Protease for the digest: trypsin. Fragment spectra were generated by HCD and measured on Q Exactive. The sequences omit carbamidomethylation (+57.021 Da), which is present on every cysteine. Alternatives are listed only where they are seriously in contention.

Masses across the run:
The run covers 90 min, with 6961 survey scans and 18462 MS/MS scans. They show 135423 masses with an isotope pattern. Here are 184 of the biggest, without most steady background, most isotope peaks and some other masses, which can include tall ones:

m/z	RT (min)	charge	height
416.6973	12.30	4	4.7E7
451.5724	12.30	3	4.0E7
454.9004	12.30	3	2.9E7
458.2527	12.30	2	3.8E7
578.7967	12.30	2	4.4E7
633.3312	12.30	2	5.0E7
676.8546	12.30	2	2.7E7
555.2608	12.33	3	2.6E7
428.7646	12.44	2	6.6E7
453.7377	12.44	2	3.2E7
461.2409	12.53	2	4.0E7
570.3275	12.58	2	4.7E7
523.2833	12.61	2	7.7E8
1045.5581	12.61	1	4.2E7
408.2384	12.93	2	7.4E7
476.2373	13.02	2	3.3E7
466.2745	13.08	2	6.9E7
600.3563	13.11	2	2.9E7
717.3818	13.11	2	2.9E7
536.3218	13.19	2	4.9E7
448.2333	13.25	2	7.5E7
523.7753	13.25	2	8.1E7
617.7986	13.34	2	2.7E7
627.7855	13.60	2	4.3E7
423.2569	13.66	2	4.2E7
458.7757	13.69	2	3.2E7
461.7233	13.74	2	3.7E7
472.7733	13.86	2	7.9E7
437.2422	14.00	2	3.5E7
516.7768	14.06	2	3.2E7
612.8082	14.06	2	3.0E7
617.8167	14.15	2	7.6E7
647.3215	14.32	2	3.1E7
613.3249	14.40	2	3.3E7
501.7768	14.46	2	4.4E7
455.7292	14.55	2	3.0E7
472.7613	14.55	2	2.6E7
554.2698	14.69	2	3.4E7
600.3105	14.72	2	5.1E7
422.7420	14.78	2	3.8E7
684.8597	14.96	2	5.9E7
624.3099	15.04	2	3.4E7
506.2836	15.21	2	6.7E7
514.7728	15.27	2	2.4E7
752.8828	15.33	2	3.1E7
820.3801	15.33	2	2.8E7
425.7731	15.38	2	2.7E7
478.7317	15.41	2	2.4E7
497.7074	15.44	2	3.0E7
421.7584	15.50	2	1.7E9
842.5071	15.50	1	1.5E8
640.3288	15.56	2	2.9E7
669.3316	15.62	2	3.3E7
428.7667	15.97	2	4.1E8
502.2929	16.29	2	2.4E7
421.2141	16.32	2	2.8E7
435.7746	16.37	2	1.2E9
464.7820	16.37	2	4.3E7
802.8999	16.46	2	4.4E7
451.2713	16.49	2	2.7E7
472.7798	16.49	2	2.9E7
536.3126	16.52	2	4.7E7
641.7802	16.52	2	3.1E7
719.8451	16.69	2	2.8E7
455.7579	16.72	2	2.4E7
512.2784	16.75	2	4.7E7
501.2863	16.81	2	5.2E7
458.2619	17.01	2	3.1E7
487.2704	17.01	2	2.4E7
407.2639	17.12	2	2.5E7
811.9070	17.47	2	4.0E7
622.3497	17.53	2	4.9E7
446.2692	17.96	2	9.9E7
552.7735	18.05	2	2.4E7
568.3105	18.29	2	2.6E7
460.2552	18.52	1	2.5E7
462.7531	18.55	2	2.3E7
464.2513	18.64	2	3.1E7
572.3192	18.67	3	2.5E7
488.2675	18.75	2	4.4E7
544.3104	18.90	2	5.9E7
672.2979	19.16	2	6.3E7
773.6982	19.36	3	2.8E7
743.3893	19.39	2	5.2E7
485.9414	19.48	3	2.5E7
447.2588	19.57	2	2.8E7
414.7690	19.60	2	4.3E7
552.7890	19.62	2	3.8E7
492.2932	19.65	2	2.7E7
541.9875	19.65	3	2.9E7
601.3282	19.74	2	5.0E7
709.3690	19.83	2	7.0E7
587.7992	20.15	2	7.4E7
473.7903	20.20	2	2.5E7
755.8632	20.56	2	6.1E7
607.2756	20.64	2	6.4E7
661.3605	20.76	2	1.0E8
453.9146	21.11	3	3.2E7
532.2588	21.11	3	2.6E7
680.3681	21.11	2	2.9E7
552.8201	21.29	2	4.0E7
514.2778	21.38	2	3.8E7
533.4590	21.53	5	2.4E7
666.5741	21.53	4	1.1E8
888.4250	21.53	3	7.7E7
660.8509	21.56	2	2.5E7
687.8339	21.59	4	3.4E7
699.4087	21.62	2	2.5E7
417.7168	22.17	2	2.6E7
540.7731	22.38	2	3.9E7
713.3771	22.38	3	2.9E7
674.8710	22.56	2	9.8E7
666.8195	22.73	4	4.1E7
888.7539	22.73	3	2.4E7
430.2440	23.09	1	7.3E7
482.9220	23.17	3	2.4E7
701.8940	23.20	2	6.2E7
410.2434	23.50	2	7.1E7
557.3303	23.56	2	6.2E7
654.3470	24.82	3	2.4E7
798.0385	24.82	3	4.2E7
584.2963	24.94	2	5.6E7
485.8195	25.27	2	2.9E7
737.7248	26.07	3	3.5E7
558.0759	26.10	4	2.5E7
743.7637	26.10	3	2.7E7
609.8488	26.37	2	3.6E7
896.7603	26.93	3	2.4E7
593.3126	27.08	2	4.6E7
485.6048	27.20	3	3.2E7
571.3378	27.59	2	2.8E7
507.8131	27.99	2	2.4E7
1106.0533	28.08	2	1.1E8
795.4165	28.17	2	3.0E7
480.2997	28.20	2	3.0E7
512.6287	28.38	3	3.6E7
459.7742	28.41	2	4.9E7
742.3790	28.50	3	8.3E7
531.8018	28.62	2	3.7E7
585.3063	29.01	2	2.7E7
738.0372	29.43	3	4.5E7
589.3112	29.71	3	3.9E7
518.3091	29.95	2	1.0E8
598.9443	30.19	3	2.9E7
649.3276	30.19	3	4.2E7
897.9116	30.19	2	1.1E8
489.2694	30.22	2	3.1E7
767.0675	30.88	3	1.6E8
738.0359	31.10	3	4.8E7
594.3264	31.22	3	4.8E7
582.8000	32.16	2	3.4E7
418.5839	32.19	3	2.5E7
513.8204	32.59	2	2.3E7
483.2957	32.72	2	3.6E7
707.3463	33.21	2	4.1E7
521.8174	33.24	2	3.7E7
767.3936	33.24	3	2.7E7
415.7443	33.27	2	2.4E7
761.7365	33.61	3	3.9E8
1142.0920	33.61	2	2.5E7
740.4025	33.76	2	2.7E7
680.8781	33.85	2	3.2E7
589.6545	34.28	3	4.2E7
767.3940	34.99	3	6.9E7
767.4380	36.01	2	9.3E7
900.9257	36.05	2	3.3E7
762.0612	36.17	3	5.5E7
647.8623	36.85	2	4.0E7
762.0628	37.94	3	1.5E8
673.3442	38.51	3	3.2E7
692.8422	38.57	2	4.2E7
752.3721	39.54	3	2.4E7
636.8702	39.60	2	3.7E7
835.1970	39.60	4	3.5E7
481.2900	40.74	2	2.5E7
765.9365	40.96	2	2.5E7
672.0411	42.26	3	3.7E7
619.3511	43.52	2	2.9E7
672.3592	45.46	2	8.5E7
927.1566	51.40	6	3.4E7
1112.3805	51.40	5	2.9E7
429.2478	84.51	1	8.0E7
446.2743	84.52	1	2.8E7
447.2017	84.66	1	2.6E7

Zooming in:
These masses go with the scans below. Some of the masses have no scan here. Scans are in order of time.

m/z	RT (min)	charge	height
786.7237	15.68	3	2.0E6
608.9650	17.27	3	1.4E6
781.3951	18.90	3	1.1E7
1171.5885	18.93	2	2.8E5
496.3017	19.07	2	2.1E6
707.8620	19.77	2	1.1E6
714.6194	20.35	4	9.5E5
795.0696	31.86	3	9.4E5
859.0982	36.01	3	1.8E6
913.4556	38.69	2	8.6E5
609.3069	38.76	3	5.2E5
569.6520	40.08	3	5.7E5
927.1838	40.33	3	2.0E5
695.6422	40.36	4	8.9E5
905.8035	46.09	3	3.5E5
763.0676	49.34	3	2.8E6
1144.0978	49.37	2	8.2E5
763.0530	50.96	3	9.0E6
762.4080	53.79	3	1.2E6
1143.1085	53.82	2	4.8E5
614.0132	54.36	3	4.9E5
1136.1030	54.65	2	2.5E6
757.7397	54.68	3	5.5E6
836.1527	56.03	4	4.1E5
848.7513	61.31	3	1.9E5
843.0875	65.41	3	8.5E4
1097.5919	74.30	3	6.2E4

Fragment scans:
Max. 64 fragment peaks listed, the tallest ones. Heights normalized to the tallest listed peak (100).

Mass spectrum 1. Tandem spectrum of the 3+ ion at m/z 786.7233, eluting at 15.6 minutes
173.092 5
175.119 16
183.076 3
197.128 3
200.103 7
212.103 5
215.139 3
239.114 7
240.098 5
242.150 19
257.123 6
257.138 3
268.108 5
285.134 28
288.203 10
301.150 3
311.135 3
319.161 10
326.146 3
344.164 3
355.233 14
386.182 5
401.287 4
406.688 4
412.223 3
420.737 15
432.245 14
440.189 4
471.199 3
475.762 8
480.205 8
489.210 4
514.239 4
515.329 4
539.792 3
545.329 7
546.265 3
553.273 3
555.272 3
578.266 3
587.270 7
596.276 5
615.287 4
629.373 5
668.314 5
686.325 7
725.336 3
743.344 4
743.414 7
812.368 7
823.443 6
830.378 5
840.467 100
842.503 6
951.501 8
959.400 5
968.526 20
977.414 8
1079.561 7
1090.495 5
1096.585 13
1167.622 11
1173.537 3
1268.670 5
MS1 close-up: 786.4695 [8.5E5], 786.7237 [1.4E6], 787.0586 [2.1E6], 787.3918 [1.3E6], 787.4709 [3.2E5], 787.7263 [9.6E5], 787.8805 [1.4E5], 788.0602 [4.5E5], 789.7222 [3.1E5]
Best match: FHTQTAGSM[Oxidation]LTAQQPNNNIIR (very high)
Peak annotations: 173.092 internal-TA | 175.119 y1 | 197.128 internal-LT-H2O | 200.103 internal-AQ | 212.103 internal-PN | 215.139 internal-LT | 239.114 internal-HT | 257.123 internal-QQ | 257.138 a2 | 285.134 b2 | 288.203 y2 | 301.150 internal-QTA | 326.146 internal-PNN | 386.182 b3 | 401.287 y3 | 406.688 b8-H2O²⁺ | 412.223 y7-NH3²⁺ | 420.737 y7²⁺ | 440.189 internal-PNNN | 480.205 b9-H2O²⁺ | 489.210 b9²⁺ | 514.239 b4 | 515.329 y4 | 553.273 internal-PNNNI | 587.270 b11-H2O²⁺ | 596.276 b11²⁺ | 615.287 b5 | 629.373 y5 | 668.314 b6-H2O | 686.325 b6 | 725.336 b7-H2O | 743.344 b7 | 743.414 y6 | 812.368 b8-H2O | 823.443 y7-NH3 | 830.378 b8 | 840.467 y7 | 951.501 y8-NH3 | 959.400 b9-H2O | 968.526 y8 | 977.414 b9 | 1079.561 y9-NH3 | 1090.495 b10 | 1096.585 y9 | 1167.622 y10 | 1173.537 b11-H2O | 1268.670 y11

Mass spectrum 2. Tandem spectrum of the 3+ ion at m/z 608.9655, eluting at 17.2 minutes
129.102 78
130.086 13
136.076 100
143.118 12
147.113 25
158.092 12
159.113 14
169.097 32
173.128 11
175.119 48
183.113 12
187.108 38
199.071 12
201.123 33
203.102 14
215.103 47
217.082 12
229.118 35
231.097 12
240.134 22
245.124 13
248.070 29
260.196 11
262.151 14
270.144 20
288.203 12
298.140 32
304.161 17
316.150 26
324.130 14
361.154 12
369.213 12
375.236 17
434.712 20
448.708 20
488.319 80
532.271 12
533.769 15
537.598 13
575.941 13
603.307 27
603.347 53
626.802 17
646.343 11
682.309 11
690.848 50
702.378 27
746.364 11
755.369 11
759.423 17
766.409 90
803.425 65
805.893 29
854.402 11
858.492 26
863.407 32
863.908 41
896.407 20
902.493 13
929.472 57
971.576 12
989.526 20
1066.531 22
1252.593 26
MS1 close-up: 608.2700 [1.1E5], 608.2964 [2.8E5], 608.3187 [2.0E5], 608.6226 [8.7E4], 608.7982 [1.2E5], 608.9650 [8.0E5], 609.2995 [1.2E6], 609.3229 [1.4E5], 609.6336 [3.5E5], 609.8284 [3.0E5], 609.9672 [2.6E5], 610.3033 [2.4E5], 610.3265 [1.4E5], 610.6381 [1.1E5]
Best match: VDTEKGEHYYDLLSR (very high)
Peak annotations: 136.076 imm. Y | 158.092 y1-NH3 | 173.128 internal-LS-CO | 175.119 y1 | 183.113 internal-LS-H2O | 187.108 a2 | 199.071 internal-DT-H2O | 201.123 internal-LS | 203.102 internal-TE-CO | 215.103 b2 | 217.082 internal-DT | 229.118 internal-DL | 231.097 internal-TE | 245.124 y2-NH3 | 262.151 y2 | 298.140 b3-H2O | 316.150 b3 | 324.130 internal-GEH | 375.236 y3 | 448.708 b8²⁺ | 488.319 y4 | 533.769 y8²⁺ | 537.598 y13³⁺ | 575.941 y14³⁺ | 603.347 y5 | 626.802 y10²⁺ | 690.848 y11²⁺ | 746.364 y12-H2O²⁺ | 755.369 y12²⁺ | 766.409 y6 | 805.893 y13²⁺ | 854.402 y14-H2O²⁺ | 863.407 y14²⁺ | 863.908 y14²⁺ isotope | 896.407 b8 | 929.472 y7 | 1066.531 y8 | 1252.593 y10

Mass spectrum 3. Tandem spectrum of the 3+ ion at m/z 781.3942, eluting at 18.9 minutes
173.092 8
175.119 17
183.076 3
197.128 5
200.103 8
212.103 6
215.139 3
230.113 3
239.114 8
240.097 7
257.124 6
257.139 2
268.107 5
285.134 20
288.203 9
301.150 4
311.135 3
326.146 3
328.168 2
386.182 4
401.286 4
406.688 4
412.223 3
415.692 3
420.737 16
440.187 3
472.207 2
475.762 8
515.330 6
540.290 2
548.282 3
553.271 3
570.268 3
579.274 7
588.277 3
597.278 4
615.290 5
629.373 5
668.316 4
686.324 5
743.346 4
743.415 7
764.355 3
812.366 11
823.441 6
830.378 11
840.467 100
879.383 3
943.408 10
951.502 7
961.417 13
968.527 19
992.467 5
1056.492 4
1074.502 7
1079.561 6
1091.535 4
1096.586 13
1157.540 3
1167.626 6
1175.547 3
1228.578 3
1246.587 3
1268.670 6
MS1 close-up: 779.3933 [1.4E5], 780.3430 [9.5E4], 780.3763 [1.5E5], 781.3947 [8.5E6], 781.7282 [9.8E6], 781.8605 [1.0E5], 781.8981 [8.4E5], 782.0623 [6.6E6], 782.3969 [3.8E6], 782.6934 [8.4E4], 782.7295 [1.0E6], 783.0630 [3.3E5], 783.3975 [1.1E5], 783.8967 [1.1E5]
Against scan 1, this peptide measures about 15.99 Da lighter. Recurring here: scan 1's y5, y6, y7, y7²⁺, y8, y9, y10 and y11. Shifted by that mass, divided by the ion's charge: scan 1's b9 to 961.417, b10 to 1074.502, b11²⁺ to 588.277.
Best match: FHTQTAGSMLTAQQPNNNIIR (very high)
Peak annotations: 173.092 internal-TA | 175.119 y1 | 197.128 internal-LT-H2O | 200.103 internal-AQ | 212.103 internal-PN | 215.139 internal-LT | 230.113 internal-TQ | 239.114 internal-HT | 257.124 internal-QQ | 257.139 a2 | 285.134 b2 | 288.203 y2 | 301.150 internal-QTA | 326.146 internal-PNN | 386.182 b3 | 401.286 y3 | 406.688 b8-H2O²⁺ | 412.223 y7-NH3²⁺ | 415.692 b8²⁺ | 420.737 y7²⁺ | 440.187 internal-PNNN | 472.207 b9-H2O²⁺ | 515.330 y4 | 553.271 internal-PNNNI | 579.274 b11-H2O²⁺ | 588.277 b11²⁺ | 597.278 b5-H2O | 615.290 b5 | 629.373 y5 | 668.316 b6-H2O | 686.324 b6 | 743.346 b7 | 743.415 y6 | 812.366 b8-H2O | 823.441 y7-NH3 | 830.378 b8 | 840.467 y7 | 943.408 b9-H2O | 951.502 y8-NH3 | 961.417 b9 | 968.527 y8 | 1056.492 b10-H2O | 1074.502 b10 | 1079.561 y9-NH3 | 1096.586 y9 | 1157.540 b11-H2O | 1167.626 y10 | 1175.547 b11 | 1228.578 b12-H2O | 1246.587 b12 | 1268.670 y11

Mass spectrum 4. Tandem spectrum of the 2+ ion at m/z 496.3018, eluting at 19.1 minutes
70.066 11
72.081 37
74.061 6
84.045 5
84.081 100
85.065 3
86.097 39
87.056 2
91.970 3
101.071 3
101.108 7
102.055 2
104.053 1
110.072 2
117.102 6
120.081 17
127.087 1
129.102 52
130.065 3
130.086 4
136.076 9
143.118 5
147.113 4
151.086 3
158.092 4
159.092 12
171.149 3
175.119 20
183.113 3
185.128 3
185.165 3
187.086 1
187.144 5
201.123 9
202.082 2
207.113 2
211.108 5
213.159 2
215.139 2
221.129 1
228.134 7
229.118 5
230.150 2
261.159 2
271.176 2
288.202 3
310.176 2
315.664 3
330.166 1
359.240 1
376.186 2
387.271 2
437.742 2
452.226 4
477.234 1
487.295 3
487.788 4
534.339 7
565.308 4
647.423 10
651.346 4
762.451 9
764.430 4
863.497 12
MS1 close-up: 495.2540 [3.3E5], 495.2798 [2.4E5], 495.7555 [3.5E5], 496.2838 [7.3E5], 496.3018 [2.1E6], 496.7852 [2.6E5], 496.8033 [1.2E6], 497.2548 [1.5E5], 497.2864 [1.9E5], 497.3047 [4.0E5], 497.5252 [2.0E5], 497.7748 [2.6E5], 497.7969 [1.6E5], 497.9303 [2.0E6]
Best match: KTDLFVLR (very high)
Peak annotations: 72.081 imm. V | 74.061 imm. T | 84.081 imm. K-NH3 | 86.097 imm. L/I | 101.108 a1 | 120.081 imm. F | 158.092 y1-NH3 | 175.119 y1 | 230.150 b2 | 271.176 y2-NH3 | 288.202 y2 | 330.166 internal-TDL | 376.186 internal-DLF | 387.271 y3 | 477.234 internal-TDLF | 487.295 precursor-H2O²⁺ | 487.788 precursor-NH3²⁺ | 534.339 y4 | 647.423 y5 | 762.451 y6 | 863.497 y7

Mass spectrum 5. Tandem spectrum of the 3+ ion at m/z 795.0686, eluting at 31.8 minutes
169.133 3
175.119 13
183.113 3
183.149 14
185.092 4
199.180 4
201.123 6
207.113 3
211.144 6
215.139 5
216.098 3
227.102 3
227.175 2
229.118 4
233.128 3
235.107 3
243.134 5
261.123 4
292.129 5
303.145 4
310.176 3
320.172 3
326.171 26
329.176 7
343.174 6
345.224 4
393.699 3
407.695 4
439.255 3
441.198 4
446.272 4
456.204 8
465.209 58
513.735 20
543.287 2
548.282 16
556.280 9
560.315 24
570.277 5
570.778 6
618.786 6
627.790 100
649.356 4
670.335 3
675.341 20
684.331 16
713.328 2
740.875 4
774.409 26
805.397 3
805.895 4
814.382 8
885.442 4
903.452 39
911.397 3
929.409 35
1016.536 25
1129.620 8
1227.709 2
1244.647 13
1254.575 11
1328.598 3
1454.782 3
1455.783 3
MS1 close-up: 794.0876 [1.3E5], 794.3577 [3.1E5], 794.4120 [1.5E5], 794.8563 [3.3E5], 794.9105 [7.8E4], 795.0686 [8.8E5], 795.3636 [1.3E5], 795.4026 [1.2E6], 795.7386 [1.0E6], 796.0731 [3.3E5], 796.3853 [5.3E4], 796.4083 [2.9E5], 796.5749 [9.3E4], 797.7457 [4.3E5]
Best match: no confident match

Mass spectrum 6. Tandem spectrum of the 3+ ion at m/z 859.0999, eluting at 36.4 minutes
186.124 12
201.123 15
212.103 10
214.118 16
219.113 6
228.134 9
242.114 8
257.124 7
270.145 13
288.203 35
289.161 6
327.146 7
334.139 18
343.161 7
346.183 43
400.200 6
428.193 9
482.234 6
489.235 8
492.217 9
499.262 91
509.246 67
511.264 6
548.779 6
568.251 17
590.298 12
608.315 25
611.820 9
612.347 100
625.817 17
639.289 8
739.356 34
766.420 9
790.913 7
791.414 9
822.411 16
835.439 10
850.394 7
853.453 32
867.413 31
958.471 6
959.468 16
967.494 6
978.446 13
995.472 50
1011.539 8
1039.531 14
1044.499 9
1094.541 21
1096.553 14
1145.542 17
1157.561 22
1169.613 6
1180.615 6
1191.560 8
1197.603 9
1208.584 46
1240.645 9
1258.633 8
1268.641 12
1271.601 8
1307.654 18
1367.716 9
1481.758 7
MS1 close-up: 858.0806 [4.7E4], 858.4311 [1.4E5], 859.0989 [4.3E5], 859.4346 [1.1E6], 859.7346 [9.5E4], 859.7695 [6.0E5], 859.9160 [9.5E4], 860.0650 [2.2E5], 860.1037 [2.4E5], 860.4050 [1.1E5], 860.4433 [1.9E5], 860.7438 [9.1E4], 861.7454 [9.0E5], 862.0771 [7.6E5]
Best match: RLNDIPGSWGTAVNVQQMVYGNR (very high)
Peak annotations: 186.124 internal-VN-CO | 214.118 internal-VN | 228.134 internal-LN | 242.114 internal-PGS | 257.124 internal-QQ | 289.161 y2 | 343.161 internal-LND | 346.183 y3 | 428.193 internal-PGSW | 482.234 b4-NH3 | 492.217 y4-NH3 | 499.262 b4 | 509.246 y4 | 511.264 b9-H2O²⁺ | 548.779 b10²⁺ | 590.298 b11-H2O²⁺ | 608.315 y5 | 612.347 b5 | 625.817 b12-H2O²⁺ | 739.356 y6 | 766.420 b7 | 790.913 b15²⁺ | 791.414 b15²⁺ isotope | 835.439 b8-H2O | 850.394 y7-NH3 | 853.453 b8 | 867.413 y7 | 978.446 y8-NH3 | 995.472 y8 | 1011.539 a9 | 1039.531 b9 | 1094.541 y9 | 1096.553 b10 | 1169.613 a11 | 1191.560 y10-NH3 | 1197.603 b11 | 1208.584 y10 | 1240.645 a12 | 1268.641 b12 | 1307.654 y11 | 1367.716 b13 | 1481.758 b14

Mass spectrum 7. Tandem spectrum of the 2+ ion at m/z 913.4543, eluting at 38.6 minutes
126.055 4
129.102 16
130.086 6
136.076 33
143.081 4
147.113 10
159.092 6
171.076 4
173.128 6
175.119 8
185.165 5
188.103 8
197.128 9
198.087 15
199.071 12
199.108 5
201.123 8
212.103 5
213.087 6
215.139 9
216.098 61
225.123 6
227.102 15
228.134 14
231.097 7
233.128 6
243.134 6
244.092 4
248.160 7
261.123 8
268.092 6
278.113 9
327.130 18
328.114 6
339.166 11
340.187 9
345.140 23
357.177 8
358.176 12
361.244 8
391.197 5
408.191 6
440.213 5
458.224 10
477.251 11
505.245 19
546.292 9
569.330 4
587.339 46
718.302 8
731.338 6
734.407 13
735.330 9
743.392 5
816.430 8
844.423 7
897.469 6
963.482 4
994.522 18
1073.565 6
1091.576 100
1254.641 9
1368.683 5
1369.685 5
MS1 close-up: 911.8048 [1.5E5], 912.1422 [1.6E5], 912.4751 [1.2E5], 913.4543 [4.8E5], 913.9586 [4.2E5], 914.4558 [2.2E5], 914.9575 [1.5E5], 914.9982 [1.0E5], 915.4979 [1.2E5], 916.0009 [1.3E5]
Best match: NTELNYPPYFPELTK (very high)
Peak annotations: 129.102 y1-H2O | 130.086 y1-NH3 | 136.076 imm. Y | 147.113 y1 | 188.103 a2 | 197.128 internal-LT-H2O | 198.087 b2-H2O | 199.071 b2-NH3 | 199.108 internal-PE-CO | 213.087 internal-TE-H2O | 215.139 internal-LT | 216.098 b2 | 225.123 internal-EL-H2O | 227.102 internal-PE | 228.134 internal-LN | 231.097 internal-TE | 233.128 internal-YP-CO | 243.134 internal-EL | 248.160 y2 | 261.123 internal-YP | 278.113 internal-NY | 327.130 b3-H2O | 328.114 b3-NH3 | 339.166 internal-ELN-H2O | 340.187 internal-PEL | 345.140 b3 | 357.177 internal-ELN | 358.176 internal-YPP | 361.244 y3 | 391.197 internal-LNY | 408.191 internal-PYF | 440.213 b4-H2O | 458.224 b4 | 505.245 internal-PPYF | 546.292 y9²⁺ | 569.330 y5-H2O | 587.339 y5 | 718.302 b6-NH3 | 731.338 internal-PPYFPE | 734.407 y6 | 735.330 b6 | 897.469 y7 | 994.522 y8 | 1073.565 y9-H2O | 1091.576 y9 | 1254.641 y10 | 1368.683 y11 | 1369.685 y11 isotope

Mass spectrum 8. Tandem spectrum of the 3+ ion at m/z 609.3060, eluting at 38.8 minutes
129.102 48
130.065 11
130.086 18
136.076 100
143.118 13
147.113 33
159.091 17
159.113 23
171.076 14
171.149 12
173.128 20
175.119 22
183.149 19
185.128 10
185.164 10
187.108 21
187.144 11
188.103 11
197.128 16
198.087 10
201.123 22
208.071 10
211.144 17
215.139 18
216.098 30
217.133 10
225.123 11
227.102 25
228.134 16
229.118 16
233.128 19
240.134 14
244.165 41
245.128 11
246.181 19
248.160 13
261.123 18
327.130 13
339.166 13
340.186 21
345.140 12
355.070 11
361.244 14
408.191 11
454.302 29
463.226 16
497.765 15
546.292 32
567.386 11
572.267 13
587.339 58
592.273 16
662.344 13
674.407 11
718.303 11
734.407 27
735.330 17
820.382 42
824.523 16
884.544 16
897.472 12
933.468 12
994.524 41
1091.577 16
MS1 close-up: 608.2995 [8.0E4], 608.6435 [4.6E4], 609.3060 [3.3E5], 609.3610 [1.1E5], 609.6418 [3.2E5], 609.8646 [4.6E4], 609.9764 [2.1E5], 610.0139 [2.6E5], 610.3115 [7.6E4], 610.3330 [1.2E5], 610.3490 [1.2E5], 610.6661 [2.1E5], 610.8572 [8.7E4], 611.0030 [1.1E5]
The same neutral mass as scan 7, at another charge and at about the same time. Recurring here: scan 7's y2, y3, y5, y6, y7, y8, y9 and y9²⁺.
Best match: NTELNYPPYFPELTK (very high)
Peak annotations: 129.102 y1-H2O | 130.086 y1-NH3 | 136.076 imm. Y | 147.113 y1 | 188.103 a2 | 198.087 b2-H2O | 216.098 b2 | 248.160 y2 | 327.130 b3-H2O | 340.186 internal-PEL | 345.140 b3 | 361.244 y3 | 408.191 internal-PYF | 497.765 y8²⁺ | 546.292 y9²⁺ | 572.267 b5 | 587.339 y5 | 718.303 b6-NH3 | 734.407 y6 | 735.330 b6 | 897.472 y7 | 994.524 y8 | 1091.577 y9

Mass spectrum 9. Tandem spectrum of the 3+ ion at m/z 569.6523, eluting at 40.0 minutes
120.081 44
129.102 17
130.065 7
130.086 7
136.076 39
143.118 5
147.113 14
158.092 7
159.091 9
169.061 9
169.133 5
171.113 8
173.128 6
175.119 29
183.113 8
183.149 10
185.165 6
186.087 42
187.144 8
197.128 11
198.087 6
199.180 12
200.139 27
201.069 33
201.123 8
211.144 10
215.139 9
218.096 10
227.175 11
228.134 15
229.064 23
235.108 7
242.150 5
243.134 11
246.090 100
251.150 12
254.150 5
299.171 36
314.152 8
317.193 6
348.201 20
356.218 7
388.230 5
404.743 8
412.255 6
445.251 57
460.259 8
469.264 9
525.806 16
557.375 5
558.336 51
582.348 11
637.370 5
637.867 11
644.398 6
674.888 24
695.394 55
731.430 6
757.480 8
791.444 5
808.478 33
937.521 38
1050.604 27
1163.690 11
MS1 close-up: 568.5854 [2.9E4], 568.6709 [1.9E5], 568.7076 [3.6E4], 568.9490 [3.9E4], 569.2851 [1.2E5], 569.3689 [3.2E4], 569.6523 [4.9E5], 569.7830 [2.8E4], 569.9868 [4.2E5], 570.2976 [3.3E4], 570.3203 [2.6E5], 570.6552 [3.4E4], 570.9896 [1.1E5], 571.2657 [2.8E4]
Best match: MNIGQLLELHLGAAAR (very high)
Peak annotations: 143.118 internal-IG-CO | 158.092 y1-NH3 | 171.113 internal-IG | 175.119 y1 | 186.087 internal-GQ | 199.180 internal-LL-CO | 200.139 internal-NI-CO | 215.139 internal-LE-CO | 218.096 a2 | 227.175 internal-LL | 228.134 internal-NI | 229.064 b2-NH3 | 242.150 internal-QL | 243.134 internal-LE | 246.090 b2 | 251.150 internal-LH | 299.171 internal-IGQ | 317.193 y3 | 348.201 y7²⁺ | 356.218 internal-LLE | 388.230 y4 | 404.743 y8²⁺ | 412.255 internal-IGQL | 445.251 y5 | 460.259 y9-H2O²⁺ | 469.264 y9²⁺ | 525.806 y10²⁺ | 558.336 y6 | 582.348 y11²⁺ | 637.370 y12-H2O²⁺ | 637.867 y12-NH3²⁺ | 674.888 y13²⁺ | 695.394 y7 | 731.430 y14²⁺ | 808.478 y8 | 937.521 y9 | 1050.604 y10 | 1163.690 y11

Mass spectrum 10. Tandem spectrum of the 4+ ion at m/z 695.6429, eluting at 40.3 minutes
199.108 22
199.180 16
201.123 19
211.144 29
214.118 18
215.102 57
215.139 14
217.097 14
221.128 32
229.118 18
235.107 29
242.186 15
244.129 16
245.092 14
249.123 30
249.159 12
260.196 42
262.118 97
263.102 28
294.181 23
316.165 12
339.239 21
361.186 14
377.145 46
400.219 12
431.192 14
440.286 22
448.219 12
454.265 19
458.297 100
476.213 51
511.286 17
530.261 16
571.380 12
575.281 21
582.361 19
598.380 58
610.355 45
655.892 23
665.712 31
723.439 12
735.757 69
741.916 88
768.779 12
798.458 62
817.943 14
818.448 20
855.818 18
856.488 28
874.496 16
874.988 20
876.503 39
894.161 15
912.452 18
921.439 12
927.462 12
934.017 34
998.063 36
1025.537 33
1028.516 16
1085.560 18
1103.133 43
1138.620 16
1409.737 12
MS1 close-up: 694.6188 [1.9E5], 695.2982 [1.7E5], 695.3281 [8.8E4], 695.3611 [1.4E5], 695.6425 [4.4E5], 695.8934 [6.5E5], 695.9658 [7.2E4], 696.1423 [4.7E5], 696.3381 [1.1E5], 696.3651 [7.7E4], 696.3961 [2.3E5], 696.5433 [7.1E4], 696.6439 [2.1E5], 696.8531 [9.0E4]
Best match: VDFNVPIKDGVIGDDNRIVAALPTIK (very high)
Peak annotations: 199.108 internal-PT | 211.144 internal-PI | 214.118 internal-NV | 215.102 b2 | 215.139 internal-TI | 235.107 internal-DF-CO | 242.186 y2-H2O | 244.129 internal-KD | 260.196 y2 | 262.118 internal-FN | 263.102 internal-DF | 339.239 internal-PIK | 361.186 internal-FNV | 377.145 internal-DFN | 400.219 internal-KDGV | 440.286 y4-H2O | 448.219 a4 | 454.265 internal-PIKD | 458.297 y4 | 476.213 b4 | 511.286 internal-PIKDG | 571.380 y5 | 575.281 b5 | 598.380 y11²⁺ | 610.355 internal-PIKDGV | 655.892 y12²⁺ | 665.712 y19³⁺ | 735.757 y21³⁺ | 741.916 y14²⁺ | 768.779 y22³⁺ | 798.458 y15²⁺ | 855.818 y24³⁺ | 876.503 y17²⁺ | 894.161 y25³⁺ | 934.017 y18²⁺ | 998.063 y19²⁺ | 1025.537 b19-NH3²⁺ | 1085.560 b10 | 1103.133 y21²⁺

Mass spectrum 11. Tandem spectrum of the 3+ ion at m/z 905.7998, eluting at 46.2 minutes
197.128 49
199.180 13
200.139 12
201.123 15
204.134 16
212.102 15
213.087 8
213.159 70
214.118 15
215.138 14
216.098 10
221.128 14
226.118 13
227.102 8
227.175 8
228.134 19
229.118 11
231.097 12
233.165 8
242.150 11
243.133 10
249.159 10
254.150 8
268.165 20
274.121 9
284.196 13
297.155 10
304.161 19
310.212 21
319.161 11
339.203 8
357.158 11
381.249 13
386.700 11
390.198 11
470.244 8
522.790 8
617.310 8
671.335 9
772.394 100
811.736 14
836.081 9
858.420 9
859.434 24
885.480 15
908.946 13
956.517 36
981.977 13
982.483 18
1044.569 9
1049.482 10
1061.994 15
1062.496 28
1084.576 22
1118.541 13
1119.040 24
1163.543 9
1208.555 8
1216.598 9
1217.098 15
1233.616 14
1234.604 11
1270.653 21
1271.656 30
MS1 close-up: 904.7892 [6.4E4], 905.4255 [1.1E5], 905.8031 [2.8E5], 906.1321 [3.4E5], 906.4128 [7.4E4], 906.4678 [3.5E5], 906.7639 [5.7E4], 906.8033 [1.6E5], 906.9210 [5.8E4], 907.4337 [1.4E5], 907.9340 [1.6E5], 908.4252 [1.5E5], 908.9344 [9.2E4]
Best match: LVAPVLCFTSEEVWQALPNKEER (very high)
Peak annotations: 213.159 b2 | 268.165 internal-VAP | 284.196 b3 | 304.161 y2 | 310.212 internal-PVL | 381.249 b4 | 386.700 y6²⁺ | 470.244 y8-NH3²⁺ | 617.310 internal-PVLCF | 772.394 y6 | 885.480 y7 | 956.517 y8 | 981.977 y16²⁺ | 982.483 y16²⁺ isotope | 1061.994 y17²⁺ | 1062.496 y17²⁺ isotope | 1084.576 y9 | 1118.541 y18²⁺ | 1119.040 y18²⁺ isotope | 1216.598 y20²⁺ | 1217.098 y20²⁺ isotope | 1270.653 y10 | 1271.656 y10 isotope

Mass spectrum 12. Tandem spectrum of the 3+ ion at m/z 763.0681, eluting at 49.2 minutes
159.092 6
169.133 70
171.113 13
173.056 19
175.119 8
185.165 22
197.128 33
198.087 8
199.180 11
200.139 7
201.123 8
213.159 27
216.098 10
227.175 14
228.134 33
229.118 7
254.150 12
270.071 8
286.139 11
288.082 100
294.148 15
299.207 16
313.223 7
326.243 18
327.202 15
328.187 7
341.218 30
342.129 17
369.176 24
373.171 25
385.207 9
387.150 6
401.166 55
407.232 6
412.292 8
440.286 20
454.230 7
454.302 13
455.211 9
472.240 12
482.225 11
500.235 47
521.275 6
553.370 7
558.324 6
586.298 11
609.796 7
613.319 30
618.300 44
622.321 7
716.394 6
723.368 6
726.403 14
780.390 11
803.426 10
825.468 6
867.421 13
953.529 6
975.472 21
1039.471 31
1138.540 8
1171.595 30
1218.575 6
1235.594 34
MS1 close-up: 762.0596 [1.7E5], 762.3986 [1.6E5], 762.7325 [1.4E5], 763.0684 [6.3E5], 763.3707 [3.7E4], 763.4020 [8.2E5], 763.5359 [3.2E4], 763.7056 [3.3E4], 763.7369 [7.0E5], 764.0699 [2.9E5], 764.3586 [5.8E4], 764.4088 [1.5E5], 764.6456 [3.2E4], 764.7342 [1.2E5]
Best match: DGDLVIIVAGVPVGDSGTTNLM[Oxidation]K (very high)
Peak annotations: 169.133 internal-VP-CO | 171.113 internal-VA | 173.056 b2 | 185.165 internal-LV-CO | 197.128 internal-VP | 198.087 internal-TN-H2O | 199.180 internal-II-CO | 200.139 internal-NL-CO | 201.123 internal-DL-CO | 213.159 internal-LV | 216.098 internal-TN | 227.175 internal-II | 228.134 internal-NL | 229.118 internal-DL | 254.150 internal-GVP | 270.071 b3-H2O | 286.139 internal-GDL | 288.082 b3 | 294.148 y2 | 326.243 internal-LVI | 327.202 internal-VAGV | 328.187 internal-DLV | 341.218 internal-IVAG | 369.176 internal-PVGD | 373.171 a4 | 385.207 internal-GDLV | 401.166 b4 | 407.232 y3 | 472.240 a5 | 482.225 b5-H2O | 500.235 b5 | 521.275 y4 | 558.324 y5-CH4SO | 586.298 y12-CH4SO²⁺ | 613.319 b6 | 618.300 y12²⁺ | 622.321 y5 | 716.394 y7-CH4SO | 723.368 y6 | 726.403 b7 | 780.390 y7 | 803.426 y8-CH4SO | 825.468 b8 | 867.421 y8 | 953.529 b10 | 975.472 y10-CH4SO | 1039.471 y10 | 1138.540 y11 | 1171.595 y12-CH4SO | 1218.575 y12-NH3 | 1235.594 y12

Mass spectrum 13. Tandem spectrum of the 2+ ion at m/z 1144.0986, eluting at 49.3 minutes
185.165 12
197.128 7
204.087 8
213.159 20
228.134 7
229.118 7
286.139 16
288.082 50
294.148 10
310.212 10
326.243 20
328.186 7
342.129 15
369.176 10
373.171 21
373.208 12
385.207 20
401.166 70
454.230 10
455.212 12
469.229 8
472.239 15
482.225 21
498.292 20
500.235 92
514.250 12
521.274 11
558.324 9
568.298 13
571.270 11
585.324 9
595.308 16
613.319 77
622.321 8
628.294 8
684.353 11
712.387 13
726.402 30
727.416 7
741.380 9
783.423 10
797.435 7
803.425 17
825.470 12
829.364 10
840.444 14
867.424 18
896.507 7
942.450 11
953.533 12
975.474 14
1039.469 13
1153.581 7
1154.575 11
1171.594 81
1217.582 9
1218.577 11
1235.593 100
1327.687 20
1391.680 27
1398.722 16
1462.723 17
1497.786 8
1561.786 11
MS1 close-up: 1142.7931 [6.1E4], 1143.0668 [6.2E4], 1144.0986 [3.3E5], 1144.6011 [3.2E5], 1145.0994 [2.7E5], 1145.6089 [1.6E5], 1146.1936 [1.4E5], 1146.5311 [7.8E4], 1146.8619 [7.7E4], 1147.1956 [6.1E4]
The same neutral mass as scan 12, in a different charge state and at about the same time. Shared peaks include that scan's b8, b10, y2, y4, y5, y8, y10 and y12.
Best match: DGDLVIIVAGVPVGDSGTTNLM[Oxidation]K (very high)
Peak annotations: 185.165 internal-LV-CO | 197.128 internal-VP | 213.159 internal-LV | 228.134 internal-NL | 229.118 internal-DL | 286.139 internal-GDL | 288.082 b3 | 294.148 y2 | 326.243 internal-LVI | 328.186 internal-DLV | 369.176 internal-PVGD | 373.171 a4 | 385.207 internal-GDLV | 401.166 b4 | 472.239 a5 | 482.225 b5-H2O | 500.235 b5 | 521.274 y4 | 558.324 y5-CH4SO | 585.324 a6 | 595.308 b6-H2O | 613.319 b6 | 622.321 y5 | 726.402 b7 | 803.425 y8-CH4SO | 825.470 b8 | 867.424 y8 | 896.507 b9 | 953.533 b10 | 975.474 y10-CH4SO | 1039.469 y10 | 1171.594 y12-CH4SO | 1217.582 y12-H2O | 1218.577 y12-H2O isotope | 1235.593 y12 | 1327.687 y14-CH4SO | 1391.680 y14 | 1398.722 y15-CH4SO | 1462.723 y15 | 1497.786 y16-CH4SO | 1561.786 y16

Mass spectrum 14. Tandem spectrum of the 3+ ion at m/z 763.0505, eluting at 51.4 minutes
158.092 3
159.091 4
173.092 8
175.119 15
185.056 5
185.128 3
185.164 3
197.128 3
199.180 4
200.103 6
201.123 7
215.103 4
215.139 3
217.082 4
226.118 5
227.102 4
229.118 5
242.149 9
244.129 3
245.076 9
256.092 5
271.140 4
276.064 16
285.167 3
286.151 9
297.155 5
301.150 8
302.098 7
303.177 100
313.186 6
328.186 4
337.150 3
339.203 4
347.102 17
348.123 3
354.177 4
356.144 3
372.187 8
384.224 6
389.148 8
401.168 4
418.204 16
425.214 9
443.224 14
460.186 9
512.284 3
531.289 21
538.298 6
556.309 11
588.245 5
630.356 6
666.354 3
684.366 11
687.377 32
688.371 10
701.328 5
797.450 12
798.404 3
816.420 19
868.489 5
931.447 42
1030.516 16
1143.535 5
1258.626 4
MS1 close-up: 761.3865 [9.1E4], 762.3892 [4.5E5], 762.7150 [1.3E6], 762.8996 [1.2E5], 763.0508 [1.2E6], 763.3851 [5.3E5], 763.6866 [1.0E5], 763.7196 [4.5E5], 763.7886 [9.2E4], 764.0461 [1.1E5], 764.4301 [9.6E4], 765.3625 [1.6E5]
Best match: not identified

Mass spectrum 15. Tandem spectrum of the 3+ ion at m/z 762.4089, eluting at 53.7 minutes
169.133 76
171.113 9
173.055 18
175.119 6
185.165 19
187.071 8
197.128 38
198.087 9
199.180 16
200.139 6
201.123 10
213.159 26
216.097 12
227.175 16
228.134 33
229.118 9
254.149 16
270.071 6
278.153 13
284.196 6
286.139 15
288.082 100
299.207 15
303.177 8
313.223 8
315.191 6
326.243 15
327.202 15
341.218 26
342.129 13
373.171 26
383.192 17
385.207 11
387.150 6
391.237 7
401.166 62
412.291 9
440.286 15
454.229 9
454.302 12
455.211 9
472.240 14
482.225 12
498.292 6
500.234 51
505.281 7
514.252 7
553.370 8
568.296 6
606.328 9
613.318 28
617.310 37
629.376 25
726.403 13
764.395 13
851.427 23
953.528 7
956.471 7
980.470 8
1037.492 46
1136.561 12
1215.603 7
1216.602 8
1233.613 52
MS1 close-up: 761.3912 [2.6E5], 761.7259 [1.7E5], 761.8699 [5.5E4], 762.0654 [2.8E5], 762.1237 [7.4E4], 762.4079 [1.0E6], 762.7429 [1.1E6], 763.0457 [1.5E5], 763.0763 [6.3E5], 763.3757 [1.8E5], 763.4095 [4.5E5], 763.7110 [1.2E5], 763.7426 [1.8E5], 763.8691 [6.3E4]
Best match: no peptide assigned

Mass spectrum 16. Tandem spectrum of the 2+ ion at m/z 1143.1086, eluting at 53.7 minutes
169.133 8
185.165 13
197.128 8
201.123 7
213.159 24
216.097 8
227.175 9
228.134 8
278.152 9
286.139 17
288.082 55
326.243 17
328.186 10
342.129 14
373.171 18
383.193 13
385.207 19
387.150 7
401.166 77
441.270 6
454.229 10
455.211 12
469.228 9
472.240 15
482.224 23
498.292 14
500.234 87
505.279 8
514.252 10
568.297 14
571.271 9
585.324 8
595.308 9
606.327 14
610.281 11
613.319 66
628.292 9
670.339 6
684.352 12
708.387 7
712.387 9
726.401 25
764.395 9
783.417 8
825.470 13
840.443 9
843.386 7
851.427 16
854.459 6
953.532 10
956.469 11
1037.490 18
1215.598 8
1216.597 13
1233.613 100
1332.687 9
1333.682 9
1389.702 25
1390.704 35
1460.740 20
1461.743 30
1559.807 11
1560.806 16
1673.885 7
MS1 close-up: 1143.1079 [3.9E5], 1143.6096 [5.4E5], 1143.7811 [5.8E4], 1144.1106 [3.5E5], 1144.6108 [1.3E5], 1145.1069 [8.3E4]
Best match: unassigned

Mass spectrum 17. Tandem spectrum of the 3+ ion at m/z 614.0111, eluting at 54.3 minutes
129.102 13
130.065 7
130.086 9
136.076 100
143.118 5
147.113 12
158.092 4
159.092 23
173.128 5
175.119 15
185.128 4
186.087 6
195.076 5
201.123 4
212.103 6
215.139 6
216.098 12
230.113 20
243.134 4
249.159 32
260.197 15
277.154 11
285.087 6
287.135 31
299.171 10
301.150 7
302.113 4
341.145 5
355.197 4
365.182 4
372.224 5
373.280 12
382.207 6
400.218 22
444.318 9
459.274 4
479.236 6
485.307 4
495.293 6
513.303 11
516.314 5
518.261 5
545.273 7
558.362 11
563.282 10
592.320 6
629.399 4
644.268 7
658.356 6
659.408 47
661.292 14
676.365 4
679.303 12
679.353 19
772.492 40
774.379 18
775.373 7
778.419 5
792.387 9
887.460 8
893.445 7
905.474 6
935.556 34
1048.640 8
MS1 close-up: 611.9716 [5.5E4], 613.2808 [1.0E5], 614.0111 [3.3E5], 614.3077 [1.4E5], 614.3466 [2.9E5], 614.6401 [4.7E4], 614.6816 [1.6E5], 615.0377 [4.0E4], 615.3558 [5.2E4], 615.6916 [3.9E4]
Best match: TQATGYGLLYLTNALLK (very high)
Peak annotations: 129.102 y1-H2O | 130.086 y1-NH3 | 136.076 imm. Y | 147.113 y1 | 158.092 internal-NA-CO | 185.128 internal-AL | 186.087 internal-NA | 212.103 b2-H2O | 215.139 internal-LT | 216.098 internal-TN | 230.113 b2 | 249.159 internal-LY-CO | 260.197 y2 | 277.154 internal-LY | 287.135 internal-TNA | 299.171 internal-NAL | 301.150 b3 | 373.280 y3 | 400.218 internal-LTNA | 444.318 y4 | 459.274 y8-H2O²⁺ | 516.314 y9-NH3²⁺ | 558.362 y5 | 659.408 y6 | 661.292 b7-H2O | 679.303 b7 | 772.492 y7 | 774.379 b8-H2O | 792.387 b8 | 887.460 b9-H2O | 905.474 b9 | 935.556 y8 | 1048.640 y9

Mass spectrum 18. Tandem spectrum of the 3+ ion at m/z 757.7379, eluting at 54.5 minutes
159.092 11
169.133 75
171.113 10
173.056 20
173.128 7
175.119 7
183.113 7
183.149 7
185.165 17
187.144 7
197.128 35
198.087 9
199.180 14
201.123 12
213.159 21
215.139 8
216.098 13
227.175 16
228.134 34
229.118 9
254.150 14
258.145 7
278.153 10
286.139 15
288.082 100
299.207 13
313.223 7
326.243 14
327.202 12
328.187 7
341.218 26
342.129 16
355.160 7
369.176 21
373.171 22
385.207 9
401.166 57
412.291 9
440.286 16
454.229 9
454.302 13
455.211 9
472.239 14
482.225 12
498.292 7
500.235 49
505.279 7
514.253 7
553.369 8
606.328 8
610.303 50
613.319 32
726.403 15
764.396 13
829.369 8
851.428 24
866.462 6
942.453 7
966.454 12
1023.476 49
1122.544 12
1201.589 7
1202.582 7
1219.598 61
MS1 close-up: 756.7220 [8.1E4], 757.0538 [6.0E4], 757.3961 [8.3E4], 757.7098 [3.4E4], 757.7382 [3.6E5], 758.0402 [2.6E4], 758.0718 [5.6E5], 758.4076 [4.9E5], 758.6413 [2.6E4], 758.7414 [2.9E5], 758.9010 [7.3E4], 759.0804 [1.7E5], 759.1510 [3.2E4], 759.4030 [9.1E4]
Compared with scan 12, the neutral mass is about 15.99 Da lighter. Shared peaks include scan 12's b2, b3, b4, b5, b6 and b7. Shifted by that mass: scan 12's y2 to 278.153, y4 to 505.279, y5 to 606.328, y7 to 764.396, y8 to 851.428.
Best match: DGDLVIIVAGVPVGDSGTTNLMK (very high)
Peak annotations: 169.133 internal-VP-CO | 171.113 internal-VA | 173.056 b2 | 185.165 internal-LV-CO | 197.128 internal-VP | 198.087 internal-TN-H2O | 199.180 internal-II-CO | 201.123 internal-DL-CO | 213.159 internal-LV | 216.098 internal-TN | 227.175 internal-II | 228.134 internal-NL | 229.118 internal-DL | 254.150 internal-GVP | 278.153 y2 | 286.139 internal-GDL | 288.082 b3 | 326.243 internal-LVI | 327.202 internal-VAGV | 328.187 internal-DLV | 341.218 internal-IVAG | 369.176 internal-PVGD | 373.171 a4 | 385.207 internal-GDLV | 401.166 b4 | 472.239 a5 | 482.225 b5-H2O | 500.235 b5 | 505.279 y4 | 606.328 y5 | 610.303 y12²⁺ | 613.319 b6 | 726.403 b7 | 764.396 y7 | 851.428 y8 | 966.454 y9 | 1023.476 y10 | 1122.544 y11 | 1201.589 y12-H2O | 1202.582 y12-NH3 | 1219.598 y12

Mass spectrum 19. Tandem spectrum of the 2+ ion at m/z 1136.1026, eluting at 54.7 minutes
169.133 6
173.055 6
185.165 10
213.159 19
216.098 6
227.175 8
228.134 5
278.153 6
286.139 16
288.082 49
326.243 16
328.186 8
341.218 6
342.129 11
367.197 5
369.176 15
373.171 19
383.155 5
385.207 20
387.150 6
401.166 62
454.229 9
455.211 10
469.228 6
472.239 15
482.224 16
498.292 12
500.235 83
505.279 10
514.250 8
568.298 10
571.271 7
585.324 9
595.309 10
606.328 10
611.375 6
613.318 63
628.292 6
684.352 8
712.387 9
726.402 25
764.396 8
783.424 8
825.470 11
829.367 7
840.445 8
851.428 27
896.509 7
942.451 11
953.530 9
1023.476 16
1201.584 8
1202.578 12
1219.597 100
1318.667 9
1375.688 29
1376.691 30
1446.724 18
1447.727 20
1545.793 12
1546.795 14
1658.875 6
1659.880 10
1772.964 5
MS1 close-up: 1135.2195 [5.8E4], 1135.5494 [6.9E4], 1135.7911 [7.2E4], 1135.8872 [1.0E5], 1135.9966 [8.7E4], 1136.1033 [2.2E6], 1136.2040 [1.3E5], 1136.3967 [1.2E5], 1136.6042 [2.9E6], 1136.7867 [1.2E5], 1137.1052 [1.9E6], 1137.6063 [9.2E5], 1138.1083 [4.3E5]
The same neutral mass as scan 18, in a different charge state and at about the same time. The peaks in common include scan 18's b7, y2, y4, y5, y7, y8, y10 and y12.
Best match: DGDLVIIVAGVPVGDSGTTNLMK (very high)
Peak annotations: 173.055 b2 | 185.165 internal-LV-CO | 213.159 internal-LV | 216.098 internal-TN | 227.175 internal-II | 228.134 internal-NL | 278.153 y2 | 286.139 internal-GDL | 288.082 b3 | 326.243 internal-LVI | 328.186 internal-DLV | 341.218 internal-IVAG | 369.176 internal-PVGD | 373.171 a4 | 383.155 b4-H2O | 385.207 internal-GDLV | 401.166 b4 | 472.239 a5 | 482.224 b5-H2O | 500.235 b5 | 505.279 y4 | 585.324 a6 | 595.309 b6-H2O | 606.328 y5 | 613.318 b6 | 726.402 b7 | 764.396 y7 | 825.470 b8 | 851.428 y8 | 896.509 b9 | 953.530 b10 | 1023.476 y10 | 1201.584 y12-H2O | 1202.578 y12-NH3 | 1219.597 y12 | 1318.667 y13 | 1375.688 y14 | 1376.691 y14 isotope | 1446.724 y15 | 1447.727 y15 isotope | 1545.793 y16 | 1546.795 b17-H2O | 1658.875 y17 | 1659.880 y17 isotope

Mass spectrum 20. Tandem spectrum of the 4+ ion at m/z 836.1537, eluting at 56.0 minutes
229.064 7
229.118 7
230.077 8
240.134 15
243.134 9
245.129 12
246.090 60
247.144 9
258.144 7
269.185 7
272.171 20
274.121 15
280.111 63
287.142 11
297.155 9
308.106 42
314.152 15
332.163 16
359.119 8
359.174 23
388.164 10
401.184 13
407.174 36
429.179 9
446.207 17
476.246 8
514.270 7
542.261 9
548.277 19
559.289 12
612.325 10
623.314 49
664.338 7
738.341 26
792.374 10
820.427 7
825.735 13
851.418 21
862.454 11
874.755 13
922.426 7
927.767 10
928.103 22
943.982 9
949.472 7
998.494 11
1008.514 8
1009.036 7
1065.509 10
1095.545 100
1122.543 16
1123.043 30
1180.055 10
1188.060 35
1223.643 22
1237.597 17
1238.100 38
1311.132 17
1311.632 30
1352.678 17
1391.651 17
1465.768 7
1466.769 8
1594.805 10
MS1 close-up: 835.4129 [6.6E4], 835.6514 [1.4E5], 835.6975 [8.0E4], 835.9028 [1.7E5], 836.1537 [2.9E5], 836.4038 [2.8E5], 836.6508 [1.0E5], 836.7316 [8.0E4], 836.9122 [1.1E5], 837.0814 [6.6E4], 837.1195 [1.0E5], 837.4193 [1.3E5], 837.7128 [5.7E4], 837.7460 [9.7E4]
Best match: SLMNICFVMNDEYKELEKPFLDFATER isolated at M+2 (very high)
Peak annotations: 229.118 internal-LD | 230.077 internal-ND | 240.134 internal-KE-H2O | 243.134 internal-EL | 245.129 internal-PF | 246.090 internal-MN | 247.144 internal-FV | 258.144 internal-KE | 274.121 internal-IC | 280.111 internal-CF-CO | 308.106 internal-CF | 314.152 b3-H2O | 332.163 b3 | 359.119 internal-NDE | 359.174 internal-LMN | 388.164 internal-NIC | 407.174 internal-CFV | 429.179 b4-NH3 | 446.207 b4 | 476.246 y4 | 542.261 b5-NH3 | 548.277 y9²⁺ | 559.289 b5 | 612.325 y10²⁺ | 623.314 y5 | 738.341 y6 | 792.374 y19³⁺ | 851.418 y7 | 927.767 y22³⁺ | 928.103 y22³⁺ isotope | 998.494 y8 | 1095.545 y9 | 1122.543 y18²⁺ | 1123.043 y18²⁺ isotope | 1188.060 y19²⁺ | 1223.643 y10 | 1237.597 y20²⁺ | 1238.100 y20²⁺ isotope | 1311.132 y21²⁺ | 1311.632 y21²⁺ isotope | 1352.678 y11 | 1465.768 y12 | 1466.769 y12 isotope | 1594.805 y13

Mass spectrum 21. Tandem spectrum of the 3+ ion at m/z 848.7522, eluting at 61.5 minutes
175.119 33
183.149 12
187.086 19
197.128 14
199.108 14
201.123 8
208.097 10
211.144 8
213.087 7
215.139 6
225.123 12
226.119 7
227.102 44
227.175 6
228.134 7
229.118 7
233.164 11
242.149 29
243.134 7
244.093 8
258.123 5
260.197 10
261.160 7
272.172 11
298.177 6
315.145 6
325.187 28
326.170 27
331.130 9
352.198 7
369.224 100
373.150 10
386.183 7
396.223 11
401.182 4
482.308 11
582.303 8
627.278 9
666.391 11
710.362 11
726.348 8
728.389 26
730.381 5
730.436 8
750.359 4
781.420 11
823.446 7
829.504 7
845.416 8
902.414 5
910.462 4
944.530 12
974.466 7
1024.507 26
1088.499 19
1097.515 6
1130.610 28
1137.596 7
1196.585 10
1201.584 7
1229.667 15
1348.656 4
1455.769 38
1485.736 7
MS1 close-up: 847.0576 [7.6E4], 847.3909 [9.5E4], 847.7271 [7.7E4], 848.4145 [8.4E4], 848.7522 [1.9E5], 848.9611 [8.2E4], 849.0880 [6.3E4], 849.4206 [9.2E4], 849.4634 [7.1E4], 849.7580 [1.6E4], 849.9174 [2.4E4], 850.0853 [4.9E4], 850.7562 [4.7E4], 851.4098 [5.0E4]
Best match: EGWPVQAWQLFINEDTM[Oxidation]IPPR isolated at M+1 (high); or EGWPVQAWQ[Deamidated]LFINEDTM[Oxidation]IPPR (very low)
A deamidated peptide is hard to tell from a heavier isotope of the unmodified one.
Peak annotations under the best match: 175.119 y1 | 272.172 y2 | 325.187 internal-PVQ | 352.198 y3-NH3 | 369.224 y3 | 373.150 b3 | 386.183 internal-QAW | 396.223 internal-PVQA | 482.308 y4 | 582.303 internal-PVQAW | 666.391 y6-CH4SO | 710.362 internal-PVQAWQ | 750.359 b7-H2O | 781.420 y7-CH4SO | 845.416 y7 | 910.462 y8-CH4SO | 974.466 y8 | 1024.507 y9-CH4SO | 1088.499 y9 | 1137.596 y10-CH4SO | 1201.584 y10 | 1348.656 y11

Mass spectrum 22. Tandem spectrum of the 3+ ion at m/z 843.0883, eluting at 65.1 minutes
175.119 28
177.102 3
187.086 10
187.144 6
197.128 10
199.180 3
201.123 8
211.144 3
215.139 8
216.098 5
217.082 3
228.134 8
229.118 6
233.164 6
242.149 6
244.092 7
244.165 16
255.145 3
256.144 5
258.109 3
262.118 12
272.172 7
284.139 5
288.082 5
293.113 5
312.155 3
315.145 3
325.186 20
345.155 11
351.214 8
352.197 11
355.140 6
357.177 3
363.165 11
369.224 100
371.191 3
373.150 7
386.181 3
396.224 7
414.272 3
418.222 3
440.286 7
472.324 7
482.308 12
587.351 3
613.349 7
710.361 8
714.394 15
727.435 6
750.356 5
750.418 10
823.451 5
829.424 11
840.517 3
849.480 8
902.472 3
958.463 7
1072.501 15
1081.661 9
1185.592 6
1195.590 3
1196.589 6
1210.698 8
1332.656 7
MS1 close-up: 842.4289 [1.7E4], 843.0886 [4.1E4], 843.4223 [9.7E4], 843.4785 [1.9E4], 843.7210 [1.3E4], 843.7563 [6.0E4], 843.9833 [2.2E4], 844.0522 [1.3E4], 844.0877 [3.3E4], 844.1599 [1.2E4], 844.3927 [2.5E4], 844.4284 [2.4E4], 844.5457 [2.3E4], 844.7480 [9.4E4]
Best match: EGWPVQAWQLFINEDTMIPPR (very high)
Peak annotations: 175.119 y1 | 197.128 internal-PV | 211.144 internal-IP | 216.098 internal-NE-CO | 217.082 internal-DT | 228.134 internal-VQ | 242.149 internal-QL | 244.092 internal-NE | 255.145 y2-NH3 | 256.144 internal-WP-CO | 272.172 y2 | 284.139 internal-WP | 315.145 internal-WQ | 325.186 internal-PVQ | 345.155 a3 | 351.214 y3-H2O | 352.197 y3-NH3 | 355.140 b3-H2O | 357.177 internal-INE | 369.224 y3 | 373.150 b3 | 386.181 internal-QAW | 396.224 internal-PVQA | 482.308 y4 | 613.349 y5 | 710.361 internal-PVQAWQ | 714.394 y6 | 750.356 b7-H2O | 829.424 y7 | 958.463 y8 | 1072.501 y9 | 1185.592 y10 | 1195.590 b10 | 1332.656 y11

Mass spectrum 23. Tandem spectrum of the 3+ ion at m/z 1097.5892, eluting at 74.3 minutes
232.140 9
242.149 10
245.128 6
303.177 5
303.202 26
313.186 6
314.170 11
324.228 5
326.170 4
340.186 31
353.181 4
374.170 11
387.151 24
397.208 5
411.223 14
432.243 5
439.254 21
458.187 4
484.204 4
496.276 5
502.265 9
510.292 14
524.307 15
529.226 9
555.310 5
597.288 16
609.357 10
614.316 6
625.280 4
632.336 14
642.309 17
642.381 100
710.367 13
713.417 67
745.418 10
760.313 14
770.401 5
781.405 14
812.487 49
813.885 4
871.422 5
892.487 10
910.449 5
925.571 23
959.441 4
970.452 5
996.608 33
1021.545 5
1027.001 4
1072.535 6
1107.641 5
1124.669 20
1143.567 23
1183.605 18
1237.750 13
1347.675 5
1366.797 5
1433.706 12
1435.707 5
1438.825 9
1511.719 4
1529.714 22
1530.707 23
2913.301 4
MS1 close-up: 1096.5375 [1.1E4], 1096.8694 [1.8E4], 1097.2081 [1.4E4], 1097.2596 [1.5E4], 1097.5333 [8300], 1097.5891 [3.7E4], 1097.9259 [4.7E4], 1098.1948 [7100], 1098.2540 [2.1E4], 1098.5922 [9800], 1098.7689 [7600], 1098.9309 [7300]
Best match: ALDDNLKPFEPSSDPLLAELQAIVAPLEVGK isolated at M+1 (high)
Peak annotations: 242.149 internal-LQ | 245.128 internal-PF | 303.202 y3 | 313.186 internal-LQA | 314.170 internal-LAE | 324.228 internal-PLL | 326.170 internal-DPL | 340.186 internal-PLE | 374.170 internal-PFE | 387.151 internal-PSSD | 411.223 internal-APLE | 432.243 y4 | 439.254 internal-DPLL | 458.187 internal-LDDN | 484.204 internal-PSSDP | 496.276 internal-PLEVG | 502.265 internal-KPFE | 524.307 internal-PLLAE | 529.226 b5 | 597.288 internal-PSSDPL | 614.316 a6 | 625.280 b6-NH3 | 642.309 b6 | 642.381 y6 | 713.417 y7 | 770.401 b7 | 812.487 y8 | 813.885 b15²⁺ | 925.571 y9 | 996.608 y10 | 1027.001 b19²⁺ | 1107.641 y11-NH3 | 1124.669 y11 | 1143.567 b10 | 1237.750 y12 | 1366.797 y13 | 1529.714 b14 | 1530.707 b14 isotope

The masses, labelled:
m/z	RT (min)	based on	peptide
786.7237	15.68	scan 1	FHTQTAGSM[Oxidation]LTAQQPNNNIIR
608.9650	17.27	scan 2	VDTEKGEHYYDLLSR
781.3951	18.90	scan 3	FHTQTAGSMLTAQQPNNNIIR
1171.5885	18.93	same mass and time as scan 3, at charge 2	FHTQTAGSMLTAQQPNNNIIR
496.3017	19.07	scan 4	KTDLFVLR
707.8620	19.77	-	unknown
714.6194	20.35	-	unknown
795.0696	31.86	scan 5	unknown
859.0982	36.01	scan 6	RLNDIPGSWGTAVNVQQMVYGNR
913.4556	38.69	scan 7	NTELNYPPYFPELTK
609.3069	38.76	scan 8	NTELNYPPYFPELTK
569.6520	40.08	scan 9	MNIGQLLELHLGAAAR
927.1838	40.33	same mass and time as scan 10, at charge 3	VDFNVPIKDGVIGDDNRIVAALPTIK
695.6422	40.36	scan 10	VDFNVPIKDGVIGDDNRIVAALPTIK
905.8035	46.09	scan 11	LVAPVLCFTSEEVWQALPNKEER
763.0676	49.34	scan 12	DGDLVIIVAGVPVGDSGTTNLM[Oxidation]K
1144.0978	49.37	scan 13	DGDLVIIVAGVPVGDSGTTNLM[Oxidation]K
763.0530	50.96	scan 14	unknown
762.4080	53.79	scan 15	unknown
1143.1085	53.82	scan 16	unknown
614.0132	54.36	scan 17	TQATGYGLLYLTNALLK
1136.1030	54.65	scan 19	DGDLVIIVAGVPVGDSGTTNLMK
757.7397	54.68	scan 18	DGDLVIIVAGVPVGDSGTTNLMK
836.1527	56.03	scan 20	SLMNICFVMNDEYKELEKPFLDFATER isolated at M+2
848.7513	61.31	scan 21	EGWPVQAWQLFINEDTM[Oxidation]IPPR isolated at M+1
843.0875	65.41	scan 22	EGWPVQAWQLFINEDTMIPPR
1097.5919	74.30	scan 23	ALDDNLKPFEPSSDPLLAELQAIVAPLEVGK isolated at M+1